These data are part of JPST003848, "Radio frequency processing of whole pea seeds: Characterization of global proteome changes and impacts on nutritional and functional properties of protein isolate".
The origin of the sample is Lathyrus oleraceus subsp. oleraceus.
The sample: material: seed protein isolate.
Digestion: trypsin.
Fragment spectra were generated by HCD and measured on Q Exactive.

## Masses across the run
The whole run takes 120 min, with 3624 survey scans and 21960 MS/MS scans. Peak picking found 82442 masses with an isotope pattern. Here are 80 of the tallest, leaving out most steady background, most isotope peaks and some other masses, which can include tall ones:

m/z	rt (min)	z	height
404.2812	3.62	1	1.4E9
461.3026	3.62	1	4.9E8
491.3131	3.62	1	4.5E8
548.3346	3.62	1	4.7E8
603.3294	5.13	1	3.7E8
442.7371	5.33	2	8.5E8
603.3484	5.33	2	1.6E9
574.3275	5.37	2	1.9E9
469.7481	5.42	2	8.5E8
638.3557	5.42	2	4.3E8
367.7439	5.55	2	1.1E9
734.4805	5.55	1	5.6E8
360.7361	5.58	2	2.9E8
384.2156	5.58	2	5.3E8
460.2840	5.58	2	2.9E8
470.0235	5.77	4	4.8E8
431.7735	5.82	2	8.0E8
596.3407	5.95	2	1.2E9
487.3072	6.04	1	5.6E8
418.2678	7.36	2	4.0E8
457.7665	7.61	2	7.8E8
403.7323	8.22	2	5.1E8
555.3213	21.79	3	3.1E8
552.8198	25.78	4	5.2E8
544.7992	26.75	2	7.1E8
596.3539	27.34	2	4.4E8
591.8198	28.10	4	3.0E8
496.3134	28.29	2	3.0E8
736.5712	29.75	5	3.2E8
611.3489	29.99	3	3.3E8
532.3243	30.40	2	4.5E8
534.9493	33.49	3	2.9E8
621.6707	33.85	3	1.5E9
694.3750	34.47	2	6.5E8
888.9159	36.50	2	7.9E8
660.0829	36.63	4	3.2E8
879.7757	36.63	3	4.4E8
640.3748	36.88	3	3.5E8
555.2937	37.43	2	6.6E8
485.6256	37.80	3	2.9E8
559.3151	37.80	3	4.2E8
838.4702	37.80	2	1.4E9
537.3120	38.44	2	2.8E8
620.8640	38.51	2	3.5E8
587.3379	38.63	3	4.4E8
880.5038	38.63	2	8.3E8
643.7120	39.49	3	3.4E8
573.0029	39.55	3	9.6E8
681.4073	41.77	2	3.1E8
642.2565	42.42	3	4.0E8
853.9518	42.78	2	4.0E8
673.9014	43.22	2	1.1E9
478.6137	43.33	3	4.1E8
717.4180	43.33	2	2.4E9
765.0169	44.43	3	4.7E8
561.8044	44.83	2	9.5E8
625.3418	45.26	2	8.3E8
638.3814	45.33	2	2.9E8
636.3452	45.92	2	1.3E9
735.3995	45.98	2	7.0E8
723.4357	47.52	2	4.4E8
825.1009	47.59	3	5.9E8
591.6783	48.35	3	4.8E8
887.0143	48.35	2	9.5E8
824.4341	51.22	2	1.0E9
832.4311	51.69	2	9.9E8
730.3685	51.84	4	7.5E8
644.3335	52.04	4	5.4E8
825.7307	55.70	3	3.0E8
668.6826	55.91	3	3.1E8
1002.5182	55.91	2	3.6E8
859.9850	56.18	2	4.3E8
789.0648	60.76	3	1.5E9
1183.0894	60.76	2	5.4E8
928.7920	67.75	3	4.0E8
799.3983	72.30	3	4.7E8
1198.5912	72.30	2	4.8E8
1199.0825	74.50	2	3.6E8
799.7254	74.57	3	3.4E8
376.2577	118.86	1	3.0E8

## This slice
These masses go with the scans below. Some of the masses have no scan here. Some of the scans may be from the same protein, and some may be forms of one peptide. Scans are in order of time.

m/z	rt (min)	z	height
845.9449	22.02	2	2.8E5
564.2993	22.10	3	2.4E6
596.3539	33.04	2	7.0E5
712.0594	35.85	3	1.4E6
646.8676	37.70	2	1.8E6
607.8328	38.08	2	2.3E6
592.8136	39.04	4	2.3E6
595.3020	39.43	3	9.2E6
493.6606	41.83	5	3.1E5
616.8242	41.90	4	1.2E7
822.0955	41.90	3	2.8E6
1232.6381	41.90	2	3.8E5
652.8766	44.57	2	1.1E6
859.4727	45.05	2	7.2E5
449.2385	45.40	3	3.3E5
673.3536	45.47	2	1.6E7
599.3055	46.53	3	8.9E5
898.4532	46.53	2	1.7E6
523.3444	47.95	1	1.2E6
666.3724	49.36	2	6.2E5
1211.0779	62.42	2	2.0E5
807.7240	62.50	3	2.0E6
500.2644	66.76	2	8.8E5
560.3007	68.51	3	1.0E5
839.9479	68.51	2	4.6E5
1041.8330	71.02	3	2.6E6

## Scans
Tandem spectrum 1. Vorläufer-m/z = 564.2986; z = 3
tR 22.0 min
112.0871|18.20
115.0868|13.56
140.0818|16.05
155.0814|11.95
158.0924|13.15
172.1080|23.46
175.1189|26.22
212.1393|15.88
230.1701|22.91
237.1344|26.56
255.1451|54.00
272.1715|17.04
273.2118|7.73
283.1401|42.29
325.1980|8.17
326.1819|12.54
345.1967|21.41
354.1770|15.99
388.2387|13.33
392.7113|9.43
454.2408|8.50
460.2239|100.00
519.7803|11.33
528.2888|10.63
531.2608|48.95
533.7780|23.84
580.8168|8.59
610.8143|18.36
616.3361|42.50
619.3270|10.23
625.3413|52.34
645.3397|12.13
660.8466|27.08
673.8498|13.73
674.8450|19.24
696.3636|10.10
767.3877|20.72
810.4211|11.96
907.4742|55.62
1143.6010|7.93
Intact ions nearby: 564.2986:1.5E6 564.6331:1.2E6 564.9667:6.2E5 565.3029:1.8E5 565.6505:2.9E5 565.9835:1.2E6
Possible sequences:
1. [+229.1629]-DDAPRPGQPGQAPR	very high, 99%
Explained peaks:
* 460.2239 = b(2)
* 907.4742 = y(9)
* 255.1451 = y(2)-17
* 625.3413 = y(6)
* 531.2608 = b(3)
* 616.3361 = y(12)^2
* 283.1401 = internal PGQ
* 175.1189 = y(1)
* 533.7780 = b(8)^2
* 172.1080 = y(3)^2
* 230.1701 = tag ion
* 345.1967 = b(1)
* 767.3877 = b(5)-17
* 674.8450 = b(11)^2
* 610.8143 = b(10)^2
* 112.0871 = Imm-R-17
* 272.1715 = y(2)
* 354.1770 = internal PGQA
* 673.8498 = y(13)^2
* 158.0924 = y(1)-17
* 326.1819 = y(3)-17
* 810.4211 = y(8)
* 155.0814 = internal PG
* 528.2888 = y(5)
* 392.7113 = b(5)^2
* 580.8168 = y(11)^2
* 454.2408 = y(9)^2
* 325.1980 = y(3)-18
* 1143.6010 = y(11)-17

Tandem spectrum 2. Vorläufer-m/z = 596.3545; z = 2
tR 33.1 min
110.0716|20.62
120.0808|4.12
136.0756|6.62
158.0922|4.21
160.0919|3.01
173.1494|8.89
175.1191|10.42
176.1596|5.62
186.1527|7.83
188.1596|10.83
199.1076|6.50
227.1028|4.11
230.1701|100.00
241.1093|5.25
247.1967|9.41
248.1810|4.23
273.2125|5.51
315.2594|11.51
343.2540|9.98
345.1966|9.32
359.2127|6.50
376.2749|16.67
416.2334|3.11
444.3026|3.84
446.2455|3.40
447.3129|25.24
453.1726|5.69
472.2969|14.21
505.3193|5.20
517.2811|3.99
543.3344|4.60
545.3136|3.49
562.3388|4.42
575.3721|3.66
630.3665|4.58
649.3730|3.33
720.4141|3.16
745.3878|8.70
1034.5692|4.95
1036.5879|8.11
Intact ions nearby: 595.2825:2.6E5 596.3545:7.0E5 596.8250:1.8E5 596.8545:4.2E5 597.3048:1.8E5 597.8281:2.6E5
Possible sequences:
1. [+229.1629]-IEASDAK[+229.1629]	very high, 99%
Explained peaks:
* 230.1701 = tag ion
* 447.3129 = y(2)
* 376.2749 = y(1)
* 472.2969 = b(2)
* 315.2594 = a(1)
* 343.2540 = b(1)
* 745.3878 = b(5)
* 543.3344 = b(3)
* 630.3665 = b(4)
* 562.3388 = y(3)
* 444.3026 = a(2)
* 545.3136 = y(3)-17
* 649.3730 = y(4)
* 720.4141 = y(5)

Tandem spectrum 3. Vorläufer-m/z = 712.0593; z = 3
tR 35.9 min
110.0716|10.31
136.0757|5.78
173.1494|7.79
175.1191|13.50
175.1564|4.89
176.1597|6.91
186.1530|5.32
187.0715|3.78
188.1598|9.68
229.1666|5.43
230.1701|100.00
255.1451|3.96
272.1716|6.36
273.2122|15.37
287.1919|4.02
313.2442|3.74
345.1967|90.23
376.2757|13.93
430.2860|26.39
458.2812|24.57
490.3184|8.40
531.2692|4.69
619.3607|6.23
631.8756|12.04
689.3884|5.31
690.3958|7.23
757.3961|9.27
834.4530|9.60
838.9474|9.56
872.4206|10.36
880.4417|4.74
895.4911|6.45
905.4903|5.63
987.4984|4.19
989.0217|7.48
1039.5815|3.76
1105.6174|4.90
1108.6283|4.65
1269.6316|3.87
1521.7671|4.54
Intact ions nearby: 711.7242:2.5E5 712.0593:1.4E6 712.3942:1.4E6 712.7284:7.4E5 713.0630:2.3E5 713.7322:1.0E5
Possible sequences:
1. [+229.1629]-DIPSDDK[+229.1629]AGSAENK[+229.1629]	very high, 99%
Explained peaks:
* 230.1701 = tag ion
* 345.1967 = b(1)
* 430.2860 = a(2)
* 458.2812 = b(2)
* 376.2757 = y(1)
* 631.8756 = y(8)^2
* 872.4206 = b(6)
* 834.4530 = y(6)
* 838.9474 = y(12)^2
* 757.3961 = b(5)
* 490.3184 = y(2)
* 690.3958 = y(4)
* 895.4911 = y(13)^2
* 619.3607 = y(3)
* 905.4903 = y(7)
* 689.3884 = y(9)^2

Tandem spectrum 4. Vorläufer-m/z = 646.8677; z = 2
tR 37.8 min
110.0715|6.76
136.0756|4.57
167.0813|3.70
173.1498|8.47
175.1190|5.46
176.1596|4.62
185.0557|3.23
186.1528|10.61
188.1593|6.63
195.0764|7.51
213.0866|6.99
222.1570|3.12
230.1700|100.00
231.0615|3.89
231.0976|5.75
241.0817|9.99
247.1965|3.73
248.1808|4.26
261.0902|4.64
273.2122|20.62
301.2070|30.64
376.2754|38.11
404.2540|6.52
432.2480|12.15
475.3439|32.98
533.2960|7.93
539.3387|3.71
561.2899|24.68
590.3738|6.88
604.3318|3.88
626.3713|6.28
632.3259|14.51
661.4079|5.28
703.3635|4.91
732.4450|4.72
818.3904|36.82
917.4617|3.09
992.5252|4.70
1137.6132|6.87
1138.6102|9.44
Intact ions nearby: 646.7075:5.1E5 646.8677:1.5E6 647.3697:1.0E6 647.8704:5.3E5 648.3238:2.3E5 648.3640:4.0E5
Possible sequences:
1. [+229.1629]-AMEAADVK[+229.1629]	very high, 99%
Explained peaks:
* 230.1700 = tag ion
* 376.2754 = y(1)
* 818.3904 = b(6)
* 475.3439 = y(2)
* 301.2070 = b(1)
* 561.2899 = b(3)
* 273.2122 = a(1)
* 632.3259 = b(4)
* 432.2480 = b(2)
* 533.2960 = a(3)
* 590.3738 = y(3)
* 404.2540 = a(2)
* 661.4079 = y(4)
* 703.3635 = b(5)
* 732.4450 = y(5)
* 992.5252 = y(7)
* 261.0902 = internal ME
* 604.3318 = a(4)
* 917.4617 = b(7)

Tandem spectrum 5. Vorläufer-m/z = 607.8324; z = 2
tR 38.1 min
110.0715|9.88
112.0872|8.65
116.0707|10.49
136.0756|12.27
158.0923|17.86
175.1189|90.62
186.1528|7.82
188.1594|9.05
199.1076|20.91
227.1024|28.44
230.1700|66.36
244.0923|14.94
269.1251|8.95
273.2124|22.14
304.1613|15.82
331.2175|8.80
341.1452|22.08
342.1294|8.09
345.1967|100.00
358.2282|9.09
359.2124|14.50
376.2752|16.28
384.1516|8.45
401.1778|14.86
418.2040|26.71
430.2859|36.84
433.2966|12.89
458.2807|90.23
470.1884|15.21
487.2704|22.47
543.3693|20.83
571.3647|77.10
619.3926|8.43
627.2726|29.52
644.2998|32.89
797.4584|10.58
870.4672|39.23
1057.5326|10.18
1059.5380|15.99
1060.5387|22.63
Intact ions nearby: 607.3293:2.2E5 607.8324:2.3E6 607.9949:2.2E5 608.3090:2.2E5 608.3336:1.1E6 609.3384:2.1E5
Possible sequences:
1. [+229.1629]-DLIPENER	very high, 99%
Explained peaks:
* 345.1967 = b(1)
* 175.1189 = y(1)
* 458.2807 = b(2)
* 571.3647 = b(3)
* 230.1700 = tag ion
* 870.4672 = y(7)
* 430.2859 = a(2)
* 644.2998 = y(5)
* 627.2726 = y(5)-17
* 227.1024 = internal PE
* 418.2040 = y(3)
* 341.1452 = internal PEN
* 199.1076 = internal PE-28
* 543.3693 = a(3)
* 158.0923 = y(1)-17
* 304.1613 = y(2)
* 470.1884 = internal PENE
* 244.0923 = internal EN
* 401.1778 = y(3)-17
* 797.4584 = b(5)
* 112.0872 = Imm-R-17

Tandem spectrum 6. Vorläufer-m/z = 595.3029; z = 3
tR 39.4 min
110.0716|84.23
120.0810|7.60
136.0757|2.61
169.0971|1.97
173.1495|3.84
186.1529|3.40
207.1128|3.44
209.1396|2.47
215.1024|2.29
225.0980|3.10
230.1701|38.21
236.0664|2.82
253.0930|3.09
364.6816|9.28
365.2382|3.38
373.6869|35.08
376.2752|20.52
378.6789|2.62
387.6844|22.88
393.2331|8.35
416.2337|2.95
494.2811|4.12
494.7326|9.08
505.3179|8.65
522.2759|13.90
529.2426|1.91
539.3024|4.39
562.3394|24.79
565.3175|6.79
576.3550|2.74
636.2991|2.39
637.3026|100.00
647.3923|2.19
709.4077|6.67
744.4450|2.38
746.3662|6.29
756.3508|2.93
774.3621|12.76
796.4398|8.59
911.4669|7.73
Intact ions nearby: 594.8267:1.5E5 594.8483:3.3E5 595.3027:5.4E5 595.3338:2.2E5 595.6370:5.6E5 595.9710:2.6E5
Possible sequences:
1. [+229.1629]-YEDHVDSFGEK[+229.1629]	very high, 99%
Explained peaks:
* 637.3026 = b(3)
* 110.0716 = Imm-H
* 230.1701 = tag ion
* 562.3394 = y(3)
* 387.6844 = b(4)^2
* 376.2752 = y(1)
* 522.2759 = b(2)
* 774.3621 = b(4)
* 494.7326 = b(6)^2
* 505.3179 = y(2)
* 796.4398 = y(5)
* 393.2331 = b(1)
* 911.4669 = y(6)
* 120.0810 = Imm-F
* 709.4077 = y(4)
* 746.3662 = a(4)
* 494.2811 = a(2)
* 365.2382 = a(1)
* 225.0980 = internal DH-28
* 253.0930 = internal DH
* 756.3508 = b(4)-18
* 378.6789 = b(4)-18^2
* 136.0757 = Imm-Y
* 215.1024 = internal VD
* 529.2426 = b(7)-18^2

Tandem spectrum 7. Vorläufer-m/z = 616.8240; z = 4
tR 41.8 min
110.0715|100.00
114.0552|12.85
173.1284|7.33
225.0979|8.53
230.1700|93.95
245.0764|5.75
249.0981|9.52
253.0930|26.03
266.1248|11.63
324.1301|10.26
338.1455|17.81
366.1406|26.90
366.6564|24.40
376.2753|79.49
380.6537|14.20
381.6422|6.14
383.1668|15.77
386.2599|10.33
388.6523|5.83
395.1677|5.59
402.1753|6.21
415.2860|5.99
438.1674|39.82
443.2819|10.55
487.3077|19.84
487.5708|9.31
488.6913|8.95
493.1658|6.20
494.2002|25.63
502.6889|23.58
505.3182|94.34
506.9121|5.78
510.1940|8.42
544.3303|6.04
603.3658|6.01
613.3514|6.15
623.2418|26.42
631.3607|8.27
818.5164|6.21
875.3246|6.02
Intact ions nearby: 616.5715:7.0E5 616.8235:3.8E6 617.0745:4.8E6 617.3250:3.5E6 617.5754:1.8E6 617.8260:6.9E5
Possible sequences:
1. [+42.0106]-ADHQEHDEVK[+229.1629]GESLLEK[+229.1629]	very high, 99%
Explained peaks:
* 110.0715 = Imm-H
* 505.3182 = y(2)
* 230.1700 = tag ion
* 376.2753 = y(1)
* 438.1674 = b(7)^2
* 366.1406 = b(3)
* 623.2418 = b(5)
* 253.0930 = internal DH
* 494.2002 = b(4)
* 502.6889 = b(8)^2
* 487.3077 = y(2)-18
* 338.1455 = a(3)
* 380.6537 = b(6)^2
* 114.0552 = b(1)
* 266.1248 = internal HQ
* 487.5708 = b(10)^3
* 225.0979 = internal DH-28
* 510.1940 = internal DHQE
* 631.3607 = internal K[+229.1629]GES
* 818.5164 = y(5)
* 544.3303 = internal K[+229.1629]GE
* 875.3246 = b(7)
* 415.2860 = internal K[+229.1629]G
* 245.0764 = internal DE
* 395.1677 = internal HQE

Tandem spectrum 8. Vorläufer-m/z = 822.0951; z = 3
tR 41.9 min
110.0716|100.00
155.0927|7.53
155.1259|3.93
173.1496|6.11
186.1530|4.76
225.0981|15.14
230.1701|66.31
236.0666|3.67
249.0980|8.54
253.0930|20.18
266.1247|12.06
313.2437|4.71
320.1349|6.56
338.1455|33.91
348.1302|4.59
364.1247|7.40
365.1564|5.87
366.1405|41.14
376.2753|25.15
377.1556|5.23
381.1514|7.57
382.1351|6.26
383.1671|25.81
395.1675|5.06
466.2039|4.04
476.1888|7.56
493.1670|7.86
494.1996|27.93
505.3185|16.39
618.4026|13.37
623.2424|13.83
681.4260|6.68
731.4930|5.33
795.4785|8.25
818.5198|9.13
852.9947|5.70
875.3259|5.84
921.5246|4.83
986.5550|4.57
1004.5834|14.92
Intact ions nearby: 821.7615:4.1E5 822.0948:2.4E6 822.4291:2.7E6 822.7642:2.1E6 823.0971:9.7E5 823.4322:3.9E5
Same neutral mass as scan 7, in a different charge state and at about the same time. The peaks in common include scan 7's b(3), b(4), b(5), b(7), y(1), y(2) and y(5).
Possible sequences:
1. [+42.0106]-ADHQEHDEVK[+229.1629]GESLLEK[+229.1629]	very high, 99%
Explained peaks:
* 110.0716 = Imm-H
* 230.1701 = tag ion
* 366.1405 = b(3)
* 338.1455 = a(3)
* 494.1996 = b(4)
* 376.2753 = y(1)
* 253.0930 = internal DH
* 505.3185 = y(2)
* 225.0981 = internal DH-28
* 1004.5834 = y(7)
* 623.2424 = b(5)
* 618.4026 = y(3)
* 266.1247 = internal HQ
* 818.5198 = y(5)
* 795.4785 = y(10)^2
* 381.1514 = internal DHQ
* 476.1888 = b(4)-18
* 364.1247 = internal EHD-18
* 681.4260 = y(8)^2
* 382.1351 = internal EHD
* 875.3259 = b(7)
* 852.9947 = y(11)^2
* 731.4930 = y(4)
* 377.1556 = internal HQE-18
* 395.1675 = internal HQE
* 921.5246 = y(12)^2
* 348.1302 = b(3)-18
* 466.2039 = a(4)

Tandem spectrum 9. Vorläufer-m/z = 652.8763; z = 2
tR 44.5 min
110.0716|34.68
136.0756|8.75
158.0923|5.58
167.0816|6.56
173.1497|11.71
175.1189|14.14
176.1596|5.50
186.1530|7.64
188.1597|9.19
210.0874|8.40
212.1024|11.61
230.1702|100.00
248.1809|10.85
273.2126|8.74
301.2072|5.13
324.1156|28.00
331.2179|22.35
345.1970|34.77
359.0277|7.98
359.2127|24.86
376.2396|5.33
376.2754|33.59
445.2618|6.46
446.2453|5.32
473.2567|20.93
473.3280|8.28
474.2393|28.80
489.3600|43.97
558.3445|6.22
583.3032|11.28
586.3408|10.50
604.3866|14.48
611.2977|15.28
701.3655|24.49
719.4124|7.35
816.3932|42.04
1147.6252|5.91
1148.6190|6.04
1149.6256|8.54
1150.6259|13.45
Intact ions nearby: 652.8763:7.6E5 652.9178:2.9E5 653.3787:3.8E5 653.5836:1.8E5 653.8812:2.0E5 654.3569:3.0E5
Possible sequences:
1. [+229.1629]-ENLDDLK[+229.1629]	very high, 99%
Explained peaks:
* 230.1702 = tag ion
* 489.3600 = y(2)
* 816.3932 = b(5)
* 376.2754 = y(1)
* 359.2127 = b(1)
* 701.3655 = b(4)
* 331.2179 = a(1)
* 473.2567 = b(2)
* 604.3866 = y(3)
* 586.3408 = b(3)
* 719.4124 = y(4)
* 445.2618 = a(2)
* 558.3445 = a(3)

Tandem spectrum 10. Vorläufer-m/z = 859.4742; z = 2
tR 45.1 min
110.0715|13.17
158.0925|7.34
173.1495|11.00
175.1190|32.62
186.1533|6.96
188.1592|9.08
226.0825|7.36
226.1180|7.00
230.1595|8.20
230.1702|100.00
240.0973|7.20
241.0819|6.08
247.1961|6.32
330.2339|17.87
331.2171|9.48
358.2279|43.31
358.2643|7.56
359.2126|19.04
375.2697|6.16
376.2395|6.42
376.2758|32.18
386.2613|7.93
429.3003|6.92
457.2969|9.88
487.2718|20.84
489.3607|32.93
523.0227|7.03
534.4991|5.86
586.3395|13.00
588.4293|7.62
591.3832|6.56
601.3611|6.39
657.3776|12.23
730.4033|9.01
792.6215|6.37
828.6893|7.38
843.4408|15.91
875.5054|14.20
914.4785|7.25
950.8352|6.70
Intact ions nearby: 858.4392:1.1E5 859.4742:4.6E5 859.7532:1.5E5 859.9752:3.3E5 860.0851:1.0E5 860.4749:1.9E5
Possible sequences:
1. [+229.1629]-QVEAADAAEDIK[+229.1629]	high, 95%
Explained peaks:
* 230.1702 = tag ion
* 358.2279 = b(1)
* 489.3607 = y(2)
* 376.2758 = y(1)
* 330.2339 = a(1)
* 843.4408 = b(6)
* 875.5054 = y(6)
* 586.3395 = b(3)
* 657.3776 = b(4)
* 457.2969 = b(2)
* 358.2643 = y(1)-18
* 914.4785 = b(7)
* 429.3003 = a(2)

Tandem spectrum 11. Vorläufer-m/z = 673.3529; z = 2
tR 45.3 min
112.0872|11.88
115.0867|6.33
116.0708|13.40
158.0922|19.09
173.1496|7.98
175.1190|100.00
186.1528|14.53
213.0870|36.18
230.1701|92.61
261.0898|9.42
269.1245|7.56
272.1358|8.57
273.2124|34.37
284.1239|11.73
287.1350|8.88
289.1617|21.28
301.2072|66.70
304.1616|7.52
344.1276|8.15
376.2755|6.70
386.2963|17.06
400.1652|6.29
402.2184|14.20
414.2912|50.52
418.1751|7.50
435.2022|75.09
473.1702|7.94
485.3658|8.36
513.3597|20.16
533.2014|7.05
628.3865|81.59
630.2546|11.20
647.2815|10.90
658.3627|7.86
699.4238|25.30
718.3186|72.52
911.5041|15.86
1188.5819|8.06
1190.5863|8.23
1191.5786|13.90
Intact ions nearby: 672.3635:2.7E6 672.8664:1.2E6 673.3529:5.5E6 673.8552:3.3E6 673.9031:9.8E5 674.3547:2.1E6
Possible sequences:
1. [+229.1629]-ALVDAPDMER	very high, 99%
Explained peaks:
* 175.1190 = y(1)
* 230.1701 = tag ion
* 628.3865 = b(4)
* 435.2022 = y(3)
* 718.3186 = y(6)
* 301.2072 = b(1)
* 414.2912 = b(2)
* 213.0870 = internal PD
* 273.2124 = a(1)
* 699.4238 = b(5)
* 513.3597 = b(3)
* 158.0922 = y(1)-17
* 386.2963 = a(2)
* 911.5041 = b(7)
* 112.0872 = Imm-R-17
* 284.1239 = internal DAP
* 630.2546 = y(5)-17
* 647.2815 = y(5)
* 261.0898 = internal ME
* 287.1350 = y(2)-17
* 485.3658 = a(3)
* 344.1276 = internal PDM
* 473.1702 = internal PDME
* 304.1616 = y(2)
* 418.1751 = y(3)-17
* 533.2014 = y(4)-17

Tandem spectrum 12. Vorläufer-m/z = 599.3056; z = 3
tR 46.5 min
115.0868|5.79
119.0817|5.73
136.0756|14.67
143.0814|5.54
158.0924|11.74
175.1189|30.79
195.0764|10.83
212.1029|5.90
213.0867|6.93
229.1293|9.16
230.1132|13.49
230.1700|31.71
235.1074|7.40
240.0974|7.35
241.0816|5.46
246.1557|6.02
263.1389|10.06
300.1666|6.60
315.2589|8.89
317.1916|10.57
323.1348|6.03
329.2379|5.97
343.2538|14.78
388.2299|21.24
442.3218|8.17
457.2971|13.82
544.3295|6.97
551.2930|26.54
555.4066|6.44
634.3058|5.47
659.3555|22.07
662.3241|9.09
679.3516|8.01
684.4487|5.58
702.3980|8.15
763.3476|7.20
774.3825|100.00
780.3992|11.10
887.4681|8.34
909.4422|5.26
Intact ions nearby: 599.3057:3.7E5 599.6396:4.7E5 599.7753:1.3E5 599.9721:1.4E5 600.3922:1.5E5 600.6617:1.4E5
Possible sequences:
1. [+229.1629]-LNSDDIETQYAAAR	very high, 99%
Explained peaks:
* 774.3825 = b(5)
* 230.1700 = tag ion
* 175.1189 = y(1)
* 551.2930 = y(5)
* 659.3555 = b(4)
* 388.2299 = y(4)
* 343.2538 = b(1)
* 136.0756 = Imm-Y
* 457.2971 = b(2)
* 230.1132 = internal TQ
* 158.0924 = y(1)-17
* 780.3992 = y(7)
* 317.1916 = y(3)
* 229.1293 = y(2)-17
* 662.3241 = y(6)-17
* 315.2589 = a(1)
* 887.4681 = b(6)
* 679.3516 = y(6)
* 235.1074 = internal YA
* 544.3295 = b(3)
* 300.1666 = y(3)-17
* 246.1557 = y(2)
* 212.1029 = internal TQ-18
* 115.0868 = internal AA-28
* 143.0814 = internal AA
* 909.4422 = y(8)

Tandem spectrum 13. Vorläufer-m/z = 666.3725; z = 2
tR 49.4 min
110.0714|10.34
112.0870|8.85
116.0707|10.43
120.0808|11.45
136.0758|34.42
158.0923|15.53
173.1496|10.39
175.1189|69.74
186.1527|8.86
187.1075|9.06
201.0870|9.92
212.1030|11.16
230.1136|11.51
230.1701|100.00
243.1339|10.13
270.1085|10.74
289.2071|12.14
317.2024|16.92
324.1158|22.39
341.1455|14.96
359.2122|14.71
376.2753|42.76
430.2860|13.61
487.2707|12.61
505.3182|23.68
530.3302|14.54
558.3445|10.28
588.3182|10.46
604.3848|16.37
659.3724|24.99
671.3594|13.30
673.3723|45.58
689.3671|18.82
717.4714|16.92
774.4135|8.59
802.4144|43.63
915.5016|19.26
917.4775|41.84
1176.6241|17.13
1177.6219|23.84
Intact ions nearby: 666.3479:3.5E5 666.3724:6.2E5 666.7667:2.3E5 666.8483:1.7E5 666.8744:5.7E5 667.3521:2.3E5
Possible sequences:
1. [+229.1629]-SLQDELLER	very high, 99%
Explained peaks:
* 230.1701 = tag ion
* 175.1189 = y(1)
* 673.3723 = b(4)
* 802.4144 = b(5)
* 659.3724 = y(5)
* 915.5016 = b(6)
* 317.2024 = b(1)
* 158.0923 = y(1)-17
* 530.3302 = y(4)
* 430.2860 = b(2)
* 289.2071 = a(1)
* 558.3445 = b(3)
* 112.0870 = Imm-R-17

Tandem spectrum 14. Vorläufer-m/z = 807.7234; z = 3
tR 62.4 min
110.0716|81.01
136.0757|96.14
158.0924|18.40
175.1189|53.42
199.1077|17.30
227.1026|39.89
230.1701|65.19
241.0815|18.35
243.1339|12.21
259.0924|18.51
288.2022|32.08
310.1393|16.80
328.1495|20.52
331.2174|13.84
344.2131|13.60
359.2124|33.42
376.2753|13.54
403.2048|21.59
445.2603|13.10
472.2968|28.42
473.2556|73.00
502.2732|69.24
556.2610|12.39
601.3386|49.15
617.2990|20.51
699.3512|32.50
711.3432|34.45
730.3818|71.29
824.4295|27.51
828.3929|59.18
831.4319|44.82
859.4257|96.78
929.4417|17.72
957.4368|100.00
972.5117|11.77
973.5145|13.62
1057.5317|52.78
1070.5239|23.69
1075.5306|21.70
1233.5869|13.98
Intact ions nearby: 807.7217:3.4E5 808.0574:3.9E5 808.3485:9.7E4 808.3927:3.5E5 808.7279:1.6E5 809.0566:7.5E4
Possible sequences:
1. [+229.1629]-NEPEEEIYMPETIDVGGGGR	very high, 99%
Explained peaks:
* 957.4368 = b(6)
* 136.0757 = Imm-Y
* 473.2556 = b(2)
* 730.3818 = y(8)
* 502.2732 = y(6)
* 230.1701 = tag ion
* 828.3929 = b(5)
* 175.1189 = y(1)
* 1057.5317 = y(11)
* 831.4319 = y(9)
* 227.1026 = internal EP
* 699.3512 = b(4)
* 1070.5239 = b(7)
* 403.2048 = y(5)
* 328.1495 = internal PET
* 617.2990 = y(7)
* 259.0924 = internal EE
* 158.0924 = y(1)-17
* 241.0815 = internal EE-18
* 929.4417 = a(6)
* 199.1077 = internal EP-28
* 310.1393 = internal PET-18
* 1233.5869 = b(8)
* 344.2131 = b(1)
* 445.2603 = a(2)
* 556.2610 = internal PETID
* 243.1339 = internal EI

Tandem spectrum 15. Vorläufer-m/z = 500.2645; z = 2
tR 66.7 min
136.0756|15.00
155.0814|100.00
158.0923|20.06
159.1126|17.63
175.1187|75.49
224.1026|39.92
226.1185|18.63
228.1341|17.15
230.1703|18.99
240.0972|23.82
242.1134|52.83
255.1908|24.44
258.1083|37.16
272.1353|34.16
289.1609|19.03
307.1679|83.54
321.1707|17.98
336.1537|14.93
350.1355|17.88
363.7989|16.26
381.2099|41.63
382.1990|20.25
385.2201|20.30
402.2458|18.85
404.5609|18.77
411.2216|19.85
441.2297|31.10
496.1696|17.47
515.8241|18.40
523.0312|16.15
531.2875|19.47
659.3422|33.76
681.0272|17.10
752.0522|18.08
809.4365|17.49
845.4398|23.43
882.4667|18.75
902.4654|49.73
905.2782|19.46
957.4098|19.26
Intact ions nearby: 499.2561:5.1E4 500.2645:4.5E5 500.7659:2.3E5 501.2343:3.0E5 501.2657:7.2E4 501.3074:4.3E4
Possible sequences: none found

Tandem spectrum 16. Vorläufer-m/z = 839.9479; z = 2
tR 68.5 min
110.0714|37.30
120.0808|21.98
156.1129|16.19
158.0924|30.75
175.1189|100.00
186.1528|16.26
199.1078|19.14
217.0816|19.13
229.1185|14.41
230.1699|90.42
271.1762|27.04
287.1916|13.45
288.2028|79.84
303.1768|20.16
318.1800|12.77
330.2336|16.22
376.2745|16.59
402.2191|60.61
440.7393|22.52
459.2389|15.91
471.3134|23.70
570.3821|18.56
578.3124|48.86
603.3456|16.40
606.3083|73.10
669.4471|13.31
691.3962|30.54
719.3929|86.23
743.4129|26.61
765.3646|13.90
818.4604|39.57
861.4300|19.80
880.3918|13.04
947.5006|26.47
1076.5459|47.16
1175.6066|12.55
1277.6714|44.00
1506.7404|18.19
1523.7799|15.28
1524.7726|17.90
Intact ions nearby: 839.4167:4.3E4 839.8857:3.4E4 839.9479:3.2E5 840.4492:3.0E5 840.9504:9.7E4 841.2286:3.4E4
Possible sequences:
1. [+229.1629]-GDGFLVEEVSELR	very high, 99%
Explained peaks:
* 175.1189 = y(1)
* 230.1699 = tag ion
* 719.3929 = b(5)
* 288.2028 = y(2)
* 606.3083 = b(4)
* 402.2191 = b(2)
* 578.3124 = a(4)
* 1076.5459 = b(8)
* 1277.6714 = y(11)
* 818.4604 = b(6)
* 158.0924 = y(1)-17
* 691.3962 = a(5)
* 271.1762 = y(2)-17
* 947.5006 = b(7)
* 120.0808 = Imm-F
* 861.4300 = y(7)
* 217.0816 = internal SE
* 603.3456 = y(5)
* 459.2389 = b(3)
* 229.1185 = internal VE
* 287.1916 = b(1)
* 318.1800 = internal GFL
* 1175.6066 = b(9)

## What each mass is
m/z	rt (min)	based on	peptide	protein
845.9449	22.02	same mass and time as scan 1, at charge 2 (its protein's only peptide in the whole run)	[+229.1629]-DDAPRPGQPGQAPR	40S ribosomal protein S26 (A0A9D5AEU6) (rests on one peptide)
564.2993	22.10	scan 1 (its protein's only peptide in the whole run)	[+229.1629]-DDAPRPGQPGQAPR	40S ribosomal protein S26 (A0A9D5AEU6) (rests on one peptide)
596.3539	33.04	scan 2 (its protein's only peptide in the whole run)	[+229.1629]-IEASDAK[+229.1629]	cytidine deaminase (A0A9D5BEP1) (rests on one peptide)
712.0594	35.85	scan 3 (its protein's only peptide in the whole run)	[+229.1629]-DIPSDDK[+229.1629]AGSAENK[+229.1629]	STI1/HOP DP domain-containing protein (A0A9D4X3A9) (rests on one peptide)
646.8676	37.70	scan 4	[+229.1629]-AMEAADVK[+229.1629]	a variant or close relative of Large ribosomal subunit protein eL14 (P55844)
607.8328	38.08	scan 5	[+229.1629]-DLIPENER	Proline iminopeptidase (A0A9D5H0P7)
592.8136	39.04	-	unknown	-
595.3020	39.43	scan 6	[+229.1629]-YEDHVDSFGEK[+229.1629]	Reticulon-like protein (A0A9D4VHQ6)
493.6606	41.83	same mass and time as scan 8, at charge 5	[+42.0106]-ADHQEHDEVK[+229.1629]GESLLEK[+229.1629]	Reticulon-like protein (A0A9D4VHQ6)
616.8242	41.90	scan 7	[+42.0106]-ADHQEHDEVK[+229.1629]GESLLEK[+229.1629]	Reticulon-like protein (A0A9D4VHQ6)
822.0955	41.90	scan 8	[+42.0106]-ADHQEHDEVK[+229.1629]GESLLEK[+229.1629]	Reticulon-like protein (A0A9D4VHQ6)
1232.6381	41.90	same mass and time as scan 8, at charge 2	[+42.0106]-ADHQEHDEVK[+229.1629]GESLLEK[+229.1629]	Reticulon-like protein (A0A9D4VHQ6)
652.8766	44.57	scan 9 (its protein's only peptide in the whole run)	[+229.1629]-ENLDDLK[+229.1629]	Alpha/beta hydrolase fold-3 domain-containing protein (A0A9D4ZYL0) (rests on one peptide)
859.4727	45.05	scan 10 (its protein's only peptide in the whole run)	[+229.1629]-QVEAADAAEDIK[+229.1629]	Uncharacterized protein (A0A9D4YAQ4) (rests on one peptide)
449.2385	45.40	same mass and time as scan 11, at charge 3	[+229.1629]-ALVDAPDMER	Large ribosomal subunit protein eL14 (P55844)
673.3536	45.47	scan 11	[+229.1629]-ALVDAPDMER	Large ribosomal subunit protein eL14 (P55844)
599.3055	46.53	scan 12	[+229.1629]-LNSDDIETQYAAAR	Proline iminopeptidase (A0A9D5H0P7)
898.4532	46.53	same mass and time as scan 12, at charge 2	[+229.1629]-LNSDDIETQYAAAR	Proline iminopeptidase (A0A9D5H0P7)
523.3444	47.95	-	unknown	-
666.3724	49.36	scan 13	[+229.1629]-SLQDELLER	Auxin transport protein BIG (A0A9D4Y3L3)
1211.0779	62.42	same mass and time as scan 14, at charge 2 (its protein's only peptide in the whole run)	[+229.1629]-NEPEEEIYMPETIDVGGGGR	Ras-related protein Rab7 (A0A9D4X5A9) (rests on one peptide)
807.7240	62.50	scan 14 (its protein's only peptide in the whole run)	[+229.1629]-NEPEEEIYMPETIDVGGGGR	Ras-related protein Rab7 (A0A9D4X5A9) (rests on one peptide)
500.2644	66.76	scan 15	unknown	-
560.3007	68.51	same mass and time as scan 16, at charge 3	[+229.1629]-GDGFLVEEVSELR	Auxin transport protein BIG (A0A9D4Y3L3)
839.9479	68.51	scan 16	[+229.1629]-GDGFLVEEVSELR	Auxin transport protein BIG (A0A9D4Y3L3)
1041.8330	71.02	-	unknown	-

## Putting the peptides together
- Scans 4 and 11: 2 peptides of Large ribosomal subunit protein eL14 (P55844) or of its close relatives.
- Scans 5 and 12: 2 peptides of Proline iminopeptidase (KIW84_015630, A0A9D5H0P7). These scans cover residues 238-245 and 256-269 of its 395 residues.
- Scans 6, 7 and 8: 2 peptides of Reticulon-like protein (KIW84_070796, A0A9D4VHQ6). These scans cover residues 2-18 and 217-227 of its 258 residues.
- Scans 13 and 16: 2 peptides of Auxin transport protein BIG (KIW84_036161, A0A9D4Y3L3). These scans cover residues 1083-1091 and 4622-4634 of its 5099 residues.